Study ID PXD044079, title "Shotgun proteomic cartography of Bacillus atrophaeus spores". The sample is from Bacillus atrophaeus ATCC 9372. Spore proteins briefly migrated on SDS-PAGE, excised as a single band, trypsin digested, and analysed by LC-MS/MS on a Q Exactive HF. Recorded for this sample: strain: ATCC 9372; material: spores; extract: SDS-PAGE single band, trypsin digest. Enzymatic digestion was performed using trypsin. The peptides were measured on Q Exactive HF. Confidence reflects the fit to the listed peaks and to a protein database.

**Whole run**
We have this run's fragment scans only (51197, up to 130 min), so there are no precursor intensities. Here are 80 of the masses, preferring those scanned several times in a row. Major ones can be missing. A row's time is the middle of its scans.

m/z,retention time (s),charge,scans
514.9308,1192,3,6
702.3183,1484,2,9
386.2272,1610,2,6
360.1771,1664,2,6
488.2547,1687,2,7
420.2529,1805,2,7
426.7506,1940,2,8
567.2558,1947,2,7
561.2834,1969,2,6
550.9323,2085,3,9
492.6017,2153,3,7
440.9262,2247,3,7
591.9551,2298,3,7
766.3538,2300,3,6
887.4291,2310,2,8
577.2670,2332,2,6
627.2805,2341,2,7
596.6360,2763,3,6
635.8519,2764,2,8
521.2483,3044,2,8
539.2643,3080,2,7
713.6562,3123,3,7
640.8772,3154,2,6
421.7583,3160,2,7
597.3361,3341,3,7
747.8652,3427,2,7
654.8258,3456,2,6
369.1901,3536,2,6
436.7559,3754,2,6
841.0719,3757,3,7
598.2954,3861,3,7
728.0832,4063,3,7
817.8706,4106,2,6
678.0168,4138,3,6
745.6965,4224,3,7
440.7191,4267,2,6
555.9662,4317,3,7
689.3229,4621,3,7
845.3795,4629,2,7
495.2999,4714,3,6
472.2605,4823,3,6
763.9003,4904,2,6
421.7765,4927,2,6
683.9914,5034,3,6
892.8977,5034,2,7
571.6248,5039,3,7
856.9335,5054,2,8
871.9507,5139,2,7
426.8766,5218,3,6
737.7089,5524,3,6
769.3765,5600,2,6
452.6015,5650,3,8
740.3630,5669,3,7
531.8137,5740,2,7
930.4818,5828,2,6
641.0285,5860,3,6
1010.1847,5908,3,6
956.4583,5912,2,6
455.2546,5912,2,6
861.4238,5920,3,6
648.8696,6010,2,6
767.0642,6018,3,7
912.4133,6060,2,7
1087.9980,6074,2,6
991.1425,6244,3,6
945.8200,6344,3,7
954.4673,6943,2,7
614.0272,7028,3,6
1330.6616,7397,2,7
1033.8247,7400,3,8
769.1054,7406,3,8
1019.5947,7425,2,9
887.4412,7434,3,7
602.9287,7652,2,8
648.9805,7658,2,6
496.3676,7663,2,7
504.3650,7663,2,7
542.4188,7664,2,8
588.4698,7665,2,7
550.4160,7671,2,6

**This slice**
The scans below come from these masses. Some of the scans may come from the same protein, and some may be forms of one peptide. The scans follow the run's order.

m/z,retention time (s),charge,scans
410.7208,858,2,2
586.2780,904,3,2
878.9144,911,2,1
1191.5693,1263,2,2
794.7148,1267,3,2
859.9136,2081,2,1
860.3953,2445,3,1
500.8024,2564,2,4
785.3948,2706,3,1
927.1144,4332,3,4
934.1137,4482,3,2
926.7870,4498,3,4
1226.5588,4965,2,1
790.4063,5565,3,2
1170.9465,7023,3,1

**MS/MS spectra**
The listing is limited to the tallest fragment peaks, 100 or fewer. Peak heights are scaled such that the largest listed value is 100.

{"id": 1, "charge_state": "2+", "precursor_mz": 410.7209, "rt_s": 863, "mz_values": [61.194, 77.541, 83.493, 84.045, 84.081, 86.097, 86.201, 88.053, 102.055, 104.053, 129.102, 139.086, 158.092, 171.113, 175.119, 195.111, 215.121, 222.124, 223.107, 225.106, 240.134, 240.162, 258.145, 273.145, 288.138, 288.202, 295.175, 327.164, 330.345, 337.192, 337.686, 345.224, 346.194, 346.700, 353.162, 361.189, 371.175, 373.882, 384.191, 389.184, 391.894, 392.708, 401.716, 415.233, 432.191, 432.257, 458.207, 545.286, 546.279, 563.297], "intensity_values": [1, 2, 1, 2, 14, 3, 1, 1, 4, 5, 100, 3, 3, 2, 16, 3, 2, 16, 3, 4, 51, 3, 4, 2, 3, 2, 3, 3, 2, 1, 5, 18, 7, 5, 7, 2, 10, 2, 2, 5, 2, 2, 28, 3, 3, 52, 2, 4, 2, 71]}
Assignment: EKMSGIR
Conf.: 99%
Alternatives: none
Protein: Dihydrolipoamide acetyltransferase component of pyruvate dehydrogenase complex (BATR1942_05070, A0ABM5LW19)
Annotation:
y(1)	175.12
y(2)	288.20
y(3)	345.22
y(4)	432.26
y(5)	563.30
b(2)	258.15
b(3)	389.18
y(1)-NH3	158.09
y(4)-NH3	415.23
y(5)-H2O	545.29
y(5)-H2O 2+	273.15
y(6)-H2O 2+	337.19
y(6)-NH3 2+	337.69
b(2)-H2O	240.13
b(3)-H2O	371.18
b(4)-H2O	458.21
a(1)	102.06
a(3)	361.19
precursor-H2O 2+	401.72
internal GI	171.11
imm. E-H2O	84.05
imm. K-NH3	84.08
imm. L/I	86.10
imm. M	104.05

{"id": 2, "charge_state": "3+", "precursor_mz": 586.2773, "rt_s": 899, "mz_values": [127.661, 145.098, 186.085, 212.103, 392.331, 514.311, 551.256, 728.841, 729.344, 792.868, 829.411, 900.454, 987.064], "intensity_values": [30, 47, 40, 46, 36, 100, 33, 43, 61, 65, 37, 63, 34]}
Assignment: ATGAGQQDQAEADPNKR
Conf.: 90%
Alternatives: none
Protein: Dihydrolipoamide acetyltransferase component of pyruvate dehydrogenase complex (BATR1942_05070, A0ABM5LW19)
Annotation:
y(4)	514.31
y(7)	829.41
y(8)	900.45
y(13) 2+	728.84
y(15) 2+	792.87
b(3)-H2O	212.10
a(2)	145.10
y(13) 2+ M+1	729.34

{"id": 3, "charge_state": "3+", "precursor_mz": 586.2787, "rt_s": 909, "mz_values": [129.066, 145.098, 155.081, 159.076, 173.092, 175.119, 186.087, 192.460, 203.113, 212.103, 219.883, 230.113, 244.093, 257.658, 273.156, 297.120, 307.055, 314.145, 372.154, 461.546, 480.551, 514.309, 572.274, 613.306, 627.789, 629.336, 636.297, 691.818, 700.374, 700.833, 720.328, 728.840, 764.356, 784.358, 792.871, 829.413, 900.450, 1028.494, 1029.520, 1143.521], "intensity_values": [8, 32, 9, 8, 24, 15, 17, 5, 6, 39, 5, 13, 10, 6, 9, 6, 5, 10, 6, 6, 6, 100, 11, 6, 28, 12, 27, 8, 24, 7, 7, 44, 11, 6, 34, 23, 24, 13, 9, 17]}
The same precursor as scan 2 and at about the same time. The peaks in common include that scan's y(4), y(7), y(8), y(13) 2+ and y(15) 2+.
Assignment: ATGAGQQDQAEADPNKR
Conf.: 99%
Alternatives: none
Protein: Dihydrolipoamide acetyltransferase component of pyruvate dehydrogenase complex (BATR1942_05070, A0ABM5LW19)
Annotation:
y(1)	175.12
y(4)	514.31
y(4) 2+	257.66
y(5)	629.34
y(6)	700.37
y(7)	829.41
y(8)	900.45
y(10) 2+	572.27
y(11) 2+	636.30
y(13) 2+	728.84
y(14) 2+	764.36
y(15) 2+	792.87
b(2)	173.09
b(3)	230.11
y(11)-NH3 2+	627.79
y(12)-NH3 2+	691.82
y(13)-NH3 2+	720.33
y(15)-NH3 2+	784.36
b(2)-H2O	155.08
b(3)-H2O	212.10
a(2)	145.10
internal GA	129.07
internal TG	159.08
internal GQ	186.09
internal QD	244.09
internal GQQ	314.15

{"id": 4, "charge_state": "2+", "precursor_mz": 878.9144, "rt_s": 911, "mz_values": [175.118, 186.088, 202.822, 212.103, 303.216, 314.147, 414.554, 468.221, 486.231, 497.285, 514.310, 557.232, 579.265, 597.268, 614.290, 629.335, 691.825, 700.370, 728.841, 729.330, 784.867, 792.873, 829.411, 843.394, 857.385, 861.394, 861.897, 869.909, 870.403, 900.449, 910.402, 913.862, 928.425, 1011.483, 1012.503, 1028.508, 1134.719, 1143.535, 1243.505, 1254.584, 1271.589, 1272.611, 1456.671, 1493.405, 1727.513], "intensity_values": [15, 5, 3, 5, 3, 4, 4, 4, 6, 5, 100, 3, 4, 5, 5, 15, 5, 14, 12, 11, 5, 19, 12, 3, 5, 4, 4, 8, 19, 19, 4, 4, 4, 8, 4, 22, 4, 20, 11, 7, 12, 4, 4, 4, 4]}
The same neutral mass as scan 3, at another charge and at about the same time. Recurring here: that scan's y(1), y(4), y(5), y(6), y(7), y(8), y(13) 2+ and y(15) 2+.
Assignment: ATGAGQQDQAEADPNKR
Conf.: 99%
Alternatives: none
Protein: Dihydrolipoamide acetyltransferase component of pyruvate dehydrogenase complex (BATR1942_05070, A0ABM5LW19)
Annotation:
y(1)	175.12
y(2)	303.22
y(4)	514.31
y(5)	629.34
y(6)	700.37
y(7)	829.41
y(8)	900.45
y(9)	1028.51
y(10)	1143.54
y(11)	1271.59
y(13)	1456.67
y(13) 2+	728.84
y(15) 2+	792.87
y(16) 2+	843.39
b(6)	486.23
b(7)	614.29
b(9)	857.39
b(10)	928.43
b(13)	1243.51
y(4)-NH3	497.29
y(9)-NH3	1011.48
y(11)-NH3	1254.58
y(12)-NH3 2+	691.83
b(3)-H2O	212.10
b(6)-H2O	468.22
b(7)-NH3	597.27
b(10)-H2O	910.40
precursor-H2O 2+	869.91
precursor-NH3 2+	870.40
internal GQ	186.09
internal GQQ	314.15

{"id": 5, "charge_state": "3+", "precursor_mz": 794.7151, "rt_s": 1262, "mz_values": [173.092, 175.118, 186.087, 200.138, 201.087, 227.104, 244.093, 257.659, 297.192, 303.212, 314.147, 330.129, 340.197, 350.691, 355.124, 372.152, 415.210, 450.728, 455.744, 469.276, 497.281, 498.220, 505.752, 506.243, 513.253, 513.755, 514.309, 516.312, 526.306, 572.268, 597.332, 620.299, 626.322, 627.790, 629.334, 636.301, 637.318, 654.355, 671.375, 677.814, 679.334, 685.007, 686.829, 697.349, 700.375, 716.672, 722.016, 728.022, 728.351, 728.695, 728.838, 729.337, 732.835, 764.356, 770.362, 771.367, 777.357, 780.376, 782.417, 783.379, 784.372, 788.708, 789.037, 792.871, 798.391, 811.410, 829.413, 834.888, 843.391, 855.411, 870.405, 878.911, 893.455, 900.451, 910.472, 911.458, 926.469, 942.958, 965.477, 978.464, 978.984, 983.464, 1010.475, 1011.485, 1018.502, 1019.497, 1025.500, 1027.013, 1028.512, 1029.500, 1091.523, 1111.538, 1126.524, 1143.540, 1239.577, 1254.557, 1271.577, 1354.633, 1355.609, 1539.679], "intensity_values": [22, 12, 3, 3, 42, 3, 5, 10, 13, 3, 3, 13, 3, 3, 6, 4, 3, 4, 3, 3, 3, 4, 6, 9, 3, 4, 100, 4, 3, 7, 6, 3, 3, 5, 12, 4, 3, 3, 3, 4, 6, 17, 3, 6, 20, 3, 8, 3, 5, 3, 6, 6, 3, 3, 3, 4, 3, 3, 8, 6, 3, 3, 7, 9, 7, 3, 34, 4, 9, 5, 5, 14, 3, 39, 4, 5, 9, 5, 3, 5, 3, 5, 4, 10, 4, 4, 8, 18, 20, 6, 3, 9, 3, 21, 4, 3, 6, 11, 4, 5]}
Against scan 3, this peptide measures about 625.31 Da heavier. The peaks in common include that scan's y(6), y(7), y(8), y(10) 2+, y(11) 2+, y(13) 2+, y(14) 2+ and y(15) 2+. Moved by the same mass: scan 3's b(2) to 798.39 (b(8) here), b(3) to 855.41 (b(9) here).
Assignment: AEEPAKATGAGQQDQAEADPNKR
Conf.: 99%
Alternatives: none
Protein: Dihydrolipoamide acetyltransferase component of pyruvate dehydrogenase complex (BATR1942_05070, A0ABM5LW19)
Annotation:
y(1)	175.12
y(2)	303.21
y(4)	514.31
y(4) 2+	257.66
y(5)	629.33
y(6)	700.38
y(6) 2+	350.69
y(7)	829.41
y(7) 2+	415.21
y(8)	900.45
y(8) 2+	450.73
y(9)	1028.51
y(10)	1143.54
y(10) 2+	572.27
y(11)	1271.58
y(11) 2+	636.30
y(13) 2+	728.84
y(14) 2+	764.36
y(15) 2+	792.87
y(16) 2+	843.39
y(17) 2+	878.91
y(18) 2+	942.96
y(19) 2+	978.46
y(20) 2+	1027.01
y(20) 3+	685.01
y(21) 2+	1091.52
y(21) 3+	728.02
b(2)	201.09
b(3)	330.13
b(5)	498.22
b(6)	626.32
b(7)	697.35
b(8)	798.39
b(9)	855.41
b(10)	926.47
b(11)	983.46
b(12)	1111.54
b(13)	1239.58
b(13) 2+	620.30
b(14)	1354.63
b(14) 2+	677.81
b(16) 2+	777.36
y(4)-NH3	497.28
y(7)-H2O	811.41
y(9)-NH3	1011.49
y(9)-H2O 2+	505.75
y(9)-NH3 2+	506.24
y(10)-NH3	1126.52
y(11)-NH3	1254.56
y(11)-NH3 2+	627.79
y(16)-NH3 2+	834.89
y(17)-NH3 2+	870.41
y(20)-NH3 2+	1018.50
b(7)-H2O	679.33
b(8)-H2O	780.38
b(11)-H2O	965.48
b(15)-H2O 2+	732.84
a(2)	173.09
precursor-H2O 3+	788.71
precursor-NH3 3+	789.04
internal GQ	186.09
internal AK	200.14
internal QD	244.09
internal PAK	297.19
internal GQQ	314.15
internal PNK	340.20
internal QQD	372.15
internal PAKAT	469.28
y(21) 3+ M+1	728.35
y(13) 2+ M+1	729.34

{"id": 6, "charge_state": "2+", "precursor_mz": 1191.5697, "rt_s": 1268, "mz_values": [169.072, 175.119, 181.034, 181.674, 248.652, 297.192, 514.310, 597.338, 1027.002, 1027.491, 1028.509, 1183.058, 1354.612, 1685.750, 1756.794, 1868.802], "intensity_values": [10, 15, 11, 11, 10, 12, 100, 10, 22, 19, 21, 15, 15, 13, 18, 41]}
Same neutral mass as scan 5, in a different charge state and at about the same time. Shared peaks include that scan's b(14), y(1), y(4), y(9) and y(20) 2+.
Assignment: AEEPAKATGAGQQDQAEADPNKR
Conf.: 60%
Alternatives: none
Protein: Dihydrolipoamide acetyltransferase component of pyruvate dehydrogenase complex (BATR1942_05070, A0ABM5LW19), if the peptide is right
Annotation:
y(1)	175.12
y(4)	514.31
y(9)	1028.51
y(17)	1756.79
y(20) 2+	1027.00
b(14)	1354.61
b(19)	1868.80
precursor-NH3 2+	1183.06
internal PAK	297.19

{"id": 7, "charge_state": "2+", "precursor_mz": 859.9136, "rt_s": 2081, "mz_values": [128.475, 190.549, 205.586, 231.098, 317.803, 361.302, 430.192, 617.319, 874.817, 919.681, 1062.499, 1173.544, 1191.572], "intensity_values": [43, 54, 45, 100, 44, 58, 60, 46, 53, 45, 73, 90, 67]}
Assignment: TEAQVQSTGEAGQDVAK
Conf.: 90%
Alternatives: none
Protein: Dihydrolipoamide acetyltransferase component of pyruvate dehydrogenase complex (BATR1942_05070, A0ABM5LW19)
Annotation:
y(6)	617.32
y(11)	1062.50
b(2)	231.10
b(4)	430.19
y(12)-NH3	1173.54

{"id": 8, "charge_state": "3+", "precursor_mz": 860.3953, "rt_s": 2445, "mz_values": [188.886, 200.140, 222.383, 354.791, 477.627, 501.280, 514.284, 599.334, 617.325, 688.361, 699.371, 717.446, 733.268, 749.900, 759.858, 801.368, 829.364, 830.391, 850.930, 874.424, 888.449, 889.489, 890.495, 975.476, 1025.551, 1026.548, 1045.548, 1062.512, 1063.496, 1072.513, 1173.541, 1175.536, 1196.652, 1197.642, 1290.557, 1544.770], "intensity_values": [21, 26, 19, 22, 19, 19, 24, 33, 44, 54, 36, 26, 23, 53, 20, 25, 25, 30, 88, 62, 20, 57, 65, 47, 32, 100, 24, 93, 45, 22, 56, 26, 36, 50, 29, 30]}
Against scan 7, the neutral mass is about 860.35 Da heavier. The peaks in common include scan 7's y(6) and y(11). Shifted by that mass: scan 7's b(4) to 1290.56 (b(13) here).
Assignment: GSEESGDAKTEAQVQSTGEAGQDVAK
Conf.: 90%
Alternatives: none
Protein: Dihydrolipoamide acetyltransferase component of pyruvate dehydrogenase complex (BATR1942_05070, A0ABM5LW19)
Annotation:
y(6)	617.33
y(7)	688.36
y(9)	874.42
y(10)	975.48
y(11)	1062.51
b(8)	733.27
b(13)	1290.56
y(2)-H2O	200.14
y(12)-NH3	1173.54

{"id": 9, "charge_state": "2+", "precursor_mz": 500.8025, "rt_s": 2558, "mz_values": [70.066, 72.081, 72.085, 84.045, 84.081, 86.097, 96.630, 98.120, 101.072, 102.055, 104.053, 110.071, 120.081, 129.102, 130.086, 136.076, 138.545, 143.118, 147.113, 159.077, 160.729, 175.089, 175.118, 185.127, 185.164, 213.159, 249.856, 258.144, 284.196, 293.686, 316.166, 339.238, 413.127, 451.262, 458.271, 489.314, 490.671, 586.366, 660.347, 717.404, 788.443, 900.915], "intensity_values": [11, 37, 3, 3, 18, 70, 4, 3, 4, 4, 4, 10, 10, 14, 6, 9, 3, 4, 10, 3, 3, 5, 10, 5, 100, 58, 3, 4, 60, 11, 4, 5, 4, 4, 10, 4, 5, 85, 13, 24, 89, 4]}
Assignment: VIAMPSVRK
Conf.: 99%
Alternatives: none
Protein: Dihydrolipoamide acetyltransferase component of pyruvate dehydrogenase complex (BATR1942_05070, A0ABM5LW19)
Annotation:
y(1)	147.11
y(4)	489.31
y(5)	586.37
y(5) 2+	293.69
y(6)	717.40
y(7)	788.44
y(8) 2+	451.26
b(2)	213.16
b(3)	284.20
y(1)-H2O	129.10
y(1)-NH3	130.09
a(2)	185.16
internal IA	185.13
internal IAM	316.17
imm. P	70.07
imm. V	72.08
imm. K-NH3	84.08
imm. L/I	86.10
imm. M	104.05

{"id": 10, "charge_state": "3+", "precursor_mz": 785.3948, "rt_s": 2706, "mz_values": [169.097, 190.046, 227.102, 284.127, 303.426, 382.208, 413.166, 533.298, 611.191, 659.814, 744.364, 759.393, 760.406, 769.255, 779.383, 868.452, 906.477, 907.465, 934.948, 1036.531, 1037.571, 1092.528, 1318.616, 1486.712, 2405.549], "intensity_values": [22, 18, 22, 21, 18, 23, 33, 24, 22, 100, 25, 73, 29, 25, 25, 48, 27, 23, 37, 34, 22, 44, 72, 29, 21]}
Assignment: ESAAKPAAAAPAPEGEFPETREK
Conf.: 90%
Alternatives: none
Protein: Dihydrolipoamide acetyltransferase component of pyruvate dehydrogenase complex (BATR1942_05070, A0ABM5LW19)
Annotation:
y(4)	533.30
y(6)	759.39
y(7)	906.48
y(9)	1092.53
y(11)	1318.62
y(11) 2+	659.81
y(13)	1486.71
y(14) 2+	779.38
b(10)	868.45
b(12)	1036.53
internal PA	169.10
internal PE	227.10
internal PAAAA	382.21
internal PEGE	413.17

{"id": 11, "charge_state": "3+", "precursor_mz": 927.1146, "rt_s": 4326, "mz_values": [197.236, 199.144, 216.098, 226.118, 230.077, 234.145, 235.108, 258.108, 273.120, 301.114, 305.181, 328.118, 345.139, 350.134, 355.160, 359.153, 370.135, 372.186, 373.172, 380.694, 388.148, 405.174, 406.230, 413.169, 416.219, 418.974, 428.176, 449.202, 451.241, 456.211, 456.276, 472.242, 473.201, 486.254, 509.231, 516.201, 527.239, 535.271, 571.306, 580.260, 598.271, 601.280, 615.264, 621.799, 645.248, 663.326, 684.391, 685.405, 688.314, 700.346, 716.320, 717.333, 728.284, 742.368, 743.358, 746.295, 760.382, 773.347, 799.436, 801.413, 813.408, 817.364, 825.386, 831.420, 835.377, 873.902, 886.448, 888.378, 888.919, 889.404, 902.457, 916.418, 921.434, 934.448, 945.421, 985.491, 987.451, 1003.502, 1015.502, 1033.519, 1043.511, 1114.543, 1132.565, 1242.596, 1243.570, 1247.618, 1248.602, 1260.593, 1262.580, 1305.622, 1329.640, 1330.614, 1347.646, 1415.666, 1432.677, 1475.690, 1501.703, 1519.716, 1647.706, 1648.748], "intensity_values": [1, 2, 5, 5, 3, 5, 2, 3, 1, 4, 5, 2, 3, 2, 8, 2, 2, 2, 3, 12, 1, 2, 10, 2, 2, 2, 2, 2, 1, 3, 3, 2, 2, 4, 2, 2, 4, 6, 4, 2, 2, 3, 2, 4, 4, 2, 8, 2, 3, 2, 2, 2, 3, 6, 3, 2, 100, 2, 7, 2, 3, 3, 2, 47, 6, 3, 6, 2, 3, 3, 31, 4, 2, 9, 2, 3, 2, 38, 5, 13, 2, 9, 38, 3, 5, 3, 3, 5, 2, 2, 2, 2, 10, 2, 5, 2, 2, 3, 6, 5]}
Assignment: VVKEDIDSFVN[Deamidated]GGASQETAAPQETASK
Conf.: 98%
Alternatives: none
Protein: Dihydrolipoamide acetyltransferase component of pyruvate dehydrogenase complex (BATR1942_05070, A0ABM5LW19)
Annotation:
y(2)	234.15
y(3)	305.18
y(4)	406.23
y(5)	535.27
y(6)	663.33
y(7)	760.38
y(7) 2+	380.69
y(8)	831.42
y(8) 2+	416.22
y(9)	902.46
y(10)	1003.50
y(12)	1260.59
y(13)	1347.65
y(15)	1475.69
y(18) 2+	873.90
b(2)	199.14
b(4)	456.28
b(5)	571.31
b(6)	684.39
b(8)	886.45
b(9)	1033.52
b(11)	1247.62
b(14)	1432.68
b(15)	1519.72
b(17) 2+	888.92
y(7)-H2O	742.37
y(7)-NH3	743.36
y(7)-NH3 2+	372.19
y(8)-H2O	813.41
y(10)-H2O	985.49
y(11)-H2O	1114.54
y(12)-H2O	1242.60
y(12)-NH3	1243.57
y(12)-H2O 2+	621.80
y(13)-H2O	1329.64
y(13)-NH3	1330.61
b(9)-H2O	1015.50
b(14)-NH3	1415.67
b(15)-H2O	1501.70
precursor-NH3 3+	921.43
internal SQ	216.10
internal PQ	226.12
internal N[Deamidated]GG	230.08
internal SF	235.11
internal QE	258.11
internal GGAS	273.12
internal N[Deamidated]GGA	301.11
internal SQE	345.14
internal DSF	350.13
internal PQE	355.16
internal QET	359.15
internal KED	373.17
internal DSFV	449.20
internal PQET	456.21
internal VKED	472.24
internal KEDI	486.25

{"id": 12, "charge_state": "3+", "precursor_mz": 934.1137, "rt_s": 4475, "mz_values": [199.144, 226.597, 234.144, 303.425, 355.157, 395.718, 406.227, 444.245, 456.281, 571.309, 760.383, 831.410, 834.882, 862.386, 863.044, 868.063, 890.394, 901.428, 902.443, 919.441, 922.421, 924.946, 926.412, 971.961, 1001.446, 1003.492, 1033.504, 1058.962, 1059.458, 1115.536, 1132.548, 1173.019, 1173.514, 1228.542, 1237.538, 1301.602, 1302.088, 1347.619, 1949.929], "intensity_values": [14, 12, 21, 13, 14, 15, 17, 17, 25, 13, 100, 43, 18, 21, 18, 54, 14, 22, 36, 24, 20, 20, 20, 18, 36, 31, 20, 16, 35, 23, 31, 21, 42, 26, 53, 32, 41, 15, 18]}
Assignment: unknown

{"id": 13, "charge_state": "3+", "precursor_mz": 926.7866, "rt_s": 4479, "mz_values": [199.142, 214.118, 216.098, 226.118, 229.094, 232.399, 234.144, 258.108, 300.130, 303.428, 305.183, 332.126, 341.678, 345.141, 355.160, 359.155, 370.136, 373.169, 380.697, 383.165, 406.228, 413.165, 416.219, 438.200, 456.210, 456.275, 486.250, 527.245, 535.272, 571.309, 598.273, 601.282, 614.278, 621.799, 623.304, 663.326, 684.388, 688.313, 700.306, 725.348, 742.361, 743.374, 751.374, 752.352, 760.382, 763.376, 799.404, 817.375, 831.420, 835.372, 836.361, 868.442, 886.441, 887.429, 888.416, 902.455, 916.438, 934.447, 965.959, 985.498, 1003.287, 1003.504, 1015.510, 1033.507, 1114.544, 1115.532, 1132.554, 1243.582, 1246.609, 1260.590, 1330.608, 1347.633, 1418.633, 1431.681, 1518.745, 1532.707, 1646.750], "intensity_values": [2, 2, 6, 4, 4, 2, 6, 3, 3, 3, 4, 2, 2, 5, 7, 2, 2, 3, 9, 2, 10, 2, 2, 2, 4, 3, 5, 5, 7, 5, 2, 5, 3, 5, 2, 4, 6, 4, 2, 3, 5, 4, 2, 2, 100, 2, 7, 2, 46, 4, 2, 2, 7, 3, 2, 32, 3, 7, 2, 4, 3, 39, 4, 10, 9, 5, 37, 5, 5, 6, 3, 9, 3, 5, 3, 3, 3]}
Against scan 11, this peptide measures about 0.98 Da lighter. Shared peaks include that scan's y(7), y(7) 2+, y(8), y(8) 2+, y(9), y(10), y(12) and y(13). Shifted by that mass, divided by the ion's charge: scan 11's b(11) to 1246.61, b(15) to 1518.75, b(17) 2+ to 888.42.
Assignment: VVKEDIDSFVNGGASQETAAPQETASK
Conf.: 99%
Alternatives: none
Protein: Dihydrolipoamide acetyltransferase component of pyruvate dehydrogenase complex (BATR1942_05070, A0ABM5LW19)
Annotation:
y(2)	234.14
y(3)	305.18
y(4)	406.23
y(5)	535.27
y(6)	663.33
y(7)	760.38
y(7) 2+	380.70
y(8)	831.42
y(8) 2+	416.22
y(9)	902.46
y(10)	1003.50
y(11)	1132.55
y(12)	1260.59
y(13)	1347.63
y(16)	1532.71
y(17)	1646.75
b(2)	199.14
b(4)	456.28
b(5)	571.31
b(6)	684.39
b(7)	799.40
b(8)	886.44
b(9)	1033.51
b(11)	1246.61
b(15)	1518.75
b(17) 2+	888.42
y(7)-H2O	742.36
y(10)-H2O	985.50
y(11)-H2O	1114.54
y(11)-NH3	1115.53
y(12)-NH3	1243.58
y(12)-H2O 2+	621.80
y(13)-NH3	1330.61
b(8)-H2O	868.44
b(9)-H2O	1015.51
b(15)-NH3 2+	751.37
b(19)-NH3 2+	965.96
internal VN	214.12
internal SQ	216.10
internal PQ	226.12
internal NGG	229.09
internal QE	258.11
internal NGGA	300.13
internal SQE	345.14
internal PQE	355.16
internal QET	359.16
internal KED	373.17
internal PQET	456.21
internal KEDI	486.25
internal PQETA	527.25
internal PQETAS	614.28

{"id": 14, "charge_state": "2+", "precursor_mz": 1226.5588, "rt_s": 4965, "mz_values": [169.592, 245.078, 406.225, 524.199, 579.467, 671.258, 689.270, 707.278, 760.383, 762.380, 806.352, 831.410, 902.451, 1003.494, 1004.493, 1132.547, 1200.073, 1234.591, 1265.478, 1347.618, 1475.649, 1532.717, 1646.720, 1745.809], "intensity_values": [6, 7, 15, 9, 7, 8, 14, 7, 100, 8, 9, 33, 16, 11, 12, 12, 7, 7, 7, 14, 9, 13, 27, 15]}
Compared with scan 13, the neutral mass is about 326.23 Da lighter. Recurring here: scan 13's y(7), y(8), y(9), y(10), y(11), y(13), y(16) and y(17). Moved by the same mass: scan 13's b(5) to 245.08 (b(2) here), b(9) to 707.28 (b(6) here).
Assignment: EDIDSFVNGGASQETAAPQETASK
Conf.: 90%
Alternatives: none
Protein: Dihydrolipoamide acetyltransferase component of pyruvate dehydrogenase complex (BATR1942_05070, A0ABM5LW19)
Annotation:
y(4)	406.23
y(7)	760.38
y(8)	831.41
y(9)	902.45
y(10)	1003.49
y(11)	1132.55
y(13)	1347.62
y(16)	1532.72
y(17)	1646.72
y(18)	1745.81
b(2)	245.08
b(6)	707.28
b(7)	806.35
b(6)-H2O	689.27
y(10) M+1	1004.49

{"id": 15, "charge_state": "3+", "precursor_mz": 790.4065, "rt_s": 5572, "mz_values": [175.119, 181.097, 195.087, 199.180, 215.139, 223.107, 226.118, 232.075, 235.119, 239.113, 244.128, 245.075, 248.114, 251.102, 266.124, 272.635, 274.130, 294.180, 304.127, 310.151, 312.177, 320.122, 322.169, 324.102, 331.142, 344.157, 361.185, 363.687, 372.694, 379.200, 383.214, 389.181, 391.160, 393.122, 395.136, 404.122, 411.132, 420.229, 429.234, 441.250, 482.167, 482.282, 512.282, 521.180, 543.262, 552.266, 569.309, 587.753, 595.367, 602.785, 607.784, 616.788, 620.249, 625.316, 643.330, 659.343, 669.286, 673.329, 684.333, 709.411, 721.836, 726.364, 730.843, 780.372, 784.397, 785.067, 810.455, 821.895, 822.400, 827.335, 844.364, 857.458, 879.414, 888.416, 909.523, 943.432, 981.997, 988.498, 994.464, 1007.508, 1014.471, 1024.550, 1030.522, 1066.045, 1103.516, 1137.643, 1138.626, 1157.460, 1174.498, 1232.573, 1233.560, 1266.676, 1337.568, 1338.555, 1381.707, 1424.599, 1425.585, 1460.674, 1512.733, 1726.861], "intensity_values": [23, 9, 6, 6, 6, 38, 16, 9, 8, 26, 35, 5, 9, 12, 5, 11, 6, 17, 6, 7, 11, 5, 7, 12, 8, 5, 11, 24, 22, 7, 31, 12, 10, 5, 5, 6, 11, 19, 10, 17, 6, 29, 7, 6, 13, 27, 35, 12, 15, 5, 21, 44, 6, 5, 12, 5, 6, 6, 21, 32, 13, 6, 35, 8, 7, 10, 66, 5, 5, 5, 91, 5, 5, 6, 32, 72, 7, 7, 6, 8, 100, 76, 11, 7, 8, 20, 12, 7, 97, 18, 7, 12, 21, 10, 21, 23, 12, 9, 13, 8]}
Assignment: HTAPHVTLMDEIDVTNLVAHR
Conf.: 99%
Alternatives: none
Protein: Dihydrolipoamide acetyltransferase component of pyruvate dehydrogenase complex (BATR1942_05070, A0ABM5LW19)
Annotation:
y(1)	175.12
y(2)	312.18
y(3)	383.21
y(4)	482.28
y(5)	595.37
y(6)	709.41
y(7)	810.46
y(8)	909.52
y(9)	1024.55
y(10)	1137.64
y(11)	1266.68
y(12)	1381.71
y(13)	1512.73
y(15)	1726.86
y(17) 2+	982.00
y(18) 2+	1030.52
y(19) 2+	1066.05
b(2)	239.11
b(3)	310.15
b(5) 2+	272.64
b(6)	643.33
b(6) 2+	322.17
b(7) 2+	372.69
b(8)	857.46
b(8) 2+	429.23
b(9)	988.50
b(10)	1103.52
b(10) 2+	552.27
b(11)	1232.57
b(11) 2+	616.79
b(12) 2+	673.33
b(13)	1460.67
b(13) 2+	730.84
b(14) 2+	780.37
y(9)-NH3	1007.51
b(6)-H2O	625.32
b(7)-H2O	726.36
b(7)-H2O 2+	363.69
b(8)-H2O 2+	420.23
b(10)-H2O 2+	543.26
b(11)-H2O 2+	607.78
b(13)-H2O 2+	721.84
b(15)-H2O 2+	821.90
b(16)-NH3 2+	879.41
precursor-H2O 3+	784.40
internal TL	215.14
internal PH	235.12
internal DE	245.08
b(15)-H2O 2+ M+1	822.40
Probably mixed in: GVSYC[Carbamidomethyl]AVC[Carbamidomethyl]DGAFFK, 2+, precursor 790.85. Ions: b(3) 244.13, y(2) 294.18, y(3) 441.25, y(4) 512.28, y(5) 569.31, y(6) 684.33, y(7) 844.36, y(8) 943.43, y(9) 1014.47, y(10) 1174.50, y(11) 1337.57, y(12) 1424.60

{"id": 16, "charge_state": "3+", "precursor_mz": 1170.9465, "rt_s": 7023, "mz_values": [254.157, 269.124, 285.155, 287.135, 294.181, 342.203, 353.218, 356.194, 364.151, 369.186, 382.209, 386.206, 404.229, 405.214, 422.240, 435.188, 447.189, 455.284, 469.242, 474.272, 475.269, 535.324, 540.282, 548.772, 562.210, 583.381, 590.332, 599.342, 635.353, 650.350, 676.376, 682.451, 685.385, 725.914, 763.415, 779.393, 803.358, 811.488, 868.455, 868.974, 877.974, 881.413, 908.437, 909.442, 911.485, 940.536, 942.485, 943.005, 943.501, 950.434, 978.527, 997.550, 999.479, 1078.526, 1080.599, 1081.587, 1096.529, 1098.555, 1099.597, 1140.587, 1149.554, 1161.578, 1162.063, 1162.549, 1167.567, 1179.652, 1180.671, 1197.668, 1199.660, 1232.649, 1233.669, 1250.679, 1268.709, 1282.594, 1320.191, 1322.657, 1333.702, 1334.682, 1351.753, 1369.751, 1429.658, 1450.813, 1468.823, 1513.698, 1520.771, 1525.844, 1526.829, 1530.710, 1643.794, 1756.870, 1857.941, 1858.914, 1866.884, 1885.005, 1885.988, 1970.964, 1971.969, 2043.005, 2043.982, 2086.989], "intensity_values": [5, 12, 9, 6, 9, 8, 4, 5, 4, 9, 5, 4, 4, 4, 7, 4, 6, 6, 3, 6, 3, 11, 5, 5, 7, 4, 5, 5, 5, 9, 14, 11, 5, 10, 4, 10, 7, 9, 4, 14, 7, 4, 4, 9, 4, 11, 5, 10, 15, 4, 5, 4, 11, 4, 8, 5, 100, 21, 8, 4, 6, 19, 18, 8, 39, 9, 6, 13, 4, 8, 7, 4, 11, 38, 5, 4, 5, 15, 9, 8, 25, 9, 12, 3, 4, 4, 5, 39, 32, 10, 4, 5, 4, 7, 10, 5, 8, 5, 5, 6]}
Assignment: VLELKVEEGTVATVGQTIITFDAPGYEDLQFK
Conf.: 99%
Alternatives: none
Protein: Dihydrolipoamide acetyltransferase component of pyruvate dehydrogenase complex (BATR1942_05070, A0ABM5LW19)
Annotation:
y(2)	294.18
y(3)	422.24
y(4)	535.32
y(5)	650.35
y(6)	779.39
y(8)	999.48
y(9)	1096.53
y(9) 2+	548.77
y(10)	1167.57
y(11)	1282.59
y(12)	1429.66
y(13)	1530.71
y(14)	1643.79
y(15)	1756.87
y(16)	1857.94
y(18)	2043.01
b(3)	342.20
b(4)	455.28
b(5)	583.38
b(6)	682.45
b(7)	811.49
b(8)	940.54
b(9)	997.55
b(11)	1197.67
b(11) 2+	599.34
b(12)	1268.71
b(13)	1369.75
b(13) 2+	685.39
b(14)	1468.82
b(15)	1525.84
b(17) 2+	877.97
y(3)-H2O	404.23
y(3)-NH3	405.21
y(9)-H2O	1078.53
y(10)-H2O	1149.55
y(13)-NH3	1513.70
b(10)-H2O	1080.60
b(10)-NH3	1081.59
b(11)-H2O	1179.65
b(11)-H2O 2+	590.33
b(13)-H2O	1351.75
b(13)-H2O 2+	676.38
b(14)-H2O	1450.81
b(14)-H2O 2+	725.91
b(17)-H2O 2+	868.97
internal GQT-H2O	269.12
internal VGQ	285.16
internal GQT	287.14
internal TFD	364.15
internal TVGQ	386.21
internal TFDA	435.19
internal PGYE	447.19
internal PGYED	562.21

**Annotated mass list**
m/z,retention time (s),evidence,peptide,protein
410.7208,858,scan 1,EKMSGIR,Dihydrolipoamide acetyltransferase component of pyruvate dehydrogenase complex (A0ABM5LW19)
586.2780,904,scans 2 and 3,ATGAGQQDQAEADPNKR,Dihydrolipoamide acetyltransferase component of pyruvate dehydrogenase complex (A0ABM5LW19)
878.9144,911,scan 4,ATGAGQQDQAEADPNKR,Dihydrolipoamide acetyltransferase component of pyruvate dehydrogenase complex (A0ABM5LW19)
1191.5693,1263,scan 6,AEEPAKATGAGQQDQAEADPNKR (uncertain),"Dihydrolipoamide acetyltransferase component of pyruvate dehydrogenase complex (A0ABM5LW19), if the peptide is right"
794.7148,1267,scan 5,AEEPAKATGAGQQDQAEADPNKR,Dihydrolipoamide acetyltransferase component of pyruvate dehydrogenase complex (A0ABM5LW19)
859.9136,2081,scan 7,TEAQVQSTGEAGQDVAK,Dihydrolipoamide acetyltransferase component of pyruvate dehydrogenase complex (A0ABM5LW19)
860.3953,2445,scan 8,GSEESGDAKTEAQVQSTGEAGQDVAK,Dihydrolipoamide acetyltransferase component of pyruvate dehydrogenase complex (A0ABM5LW19)
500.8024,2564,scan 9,VIAMPSVRK,Dihydrolipoamide acetyltransferase component of pyruvate dehydrogenase complex (A0ABM5LW19)
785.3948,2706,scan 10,ESAAKPAAAAPAPEGEFPETREK,Dihydrolipoamide acetyltransferase component of pyruvate dehydrogenase complex (A0ABM5LW19)
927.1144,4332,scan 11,VVKEDIDSFVN[Deamidated]GGASQETAAPQETASK,Dihydrolipoamide acetyltransferase component of pyruvate dehydrogenase complex (A0ABM5LW19)
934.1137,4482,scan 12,no label,-
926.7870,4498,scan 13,VVKEDIDSFVNGGASQETAAPQETASK,Dihydrolipoamide acetyltransferase component of pyruvate dehydrogenase complex (A0ABM5LW19)
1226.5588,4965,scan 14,EDIDSFVNGGASQETAAPQETASK,Dihydrolipoamide acetyltransferase component of pyruvate dehydrogenase complex (A0ABM5LW19)
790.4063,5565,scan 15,HTAPHVTLMDEIDVTNLVAHR,Dihydrolipoamide acetyltransferase component of pyruvate dehydrogenase complex (A0ABM5LW19)
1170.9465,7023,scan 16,VLELKVEEGTVATVGQTIITFDAPGYEDLQFK,Dihydrolipoamide acetyltransferase component of pyruvate dehydrogenase complex (A0ABM5LW19)

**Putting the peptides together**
- Scans 1, 2, 3, 4, 5, 7, 8, 9, 10, 11, 13, 14, 15 and 16: 11 peptides of Dihydrolipoamide acetyltransferase component of pyruvate dehydrogenase complex (BATR1942_05070, A0ABM5LW19). These scans cover residues 56-113, 117-148, 169-223 and 235-255 of its 444 residues. Scan 6 may belong here too.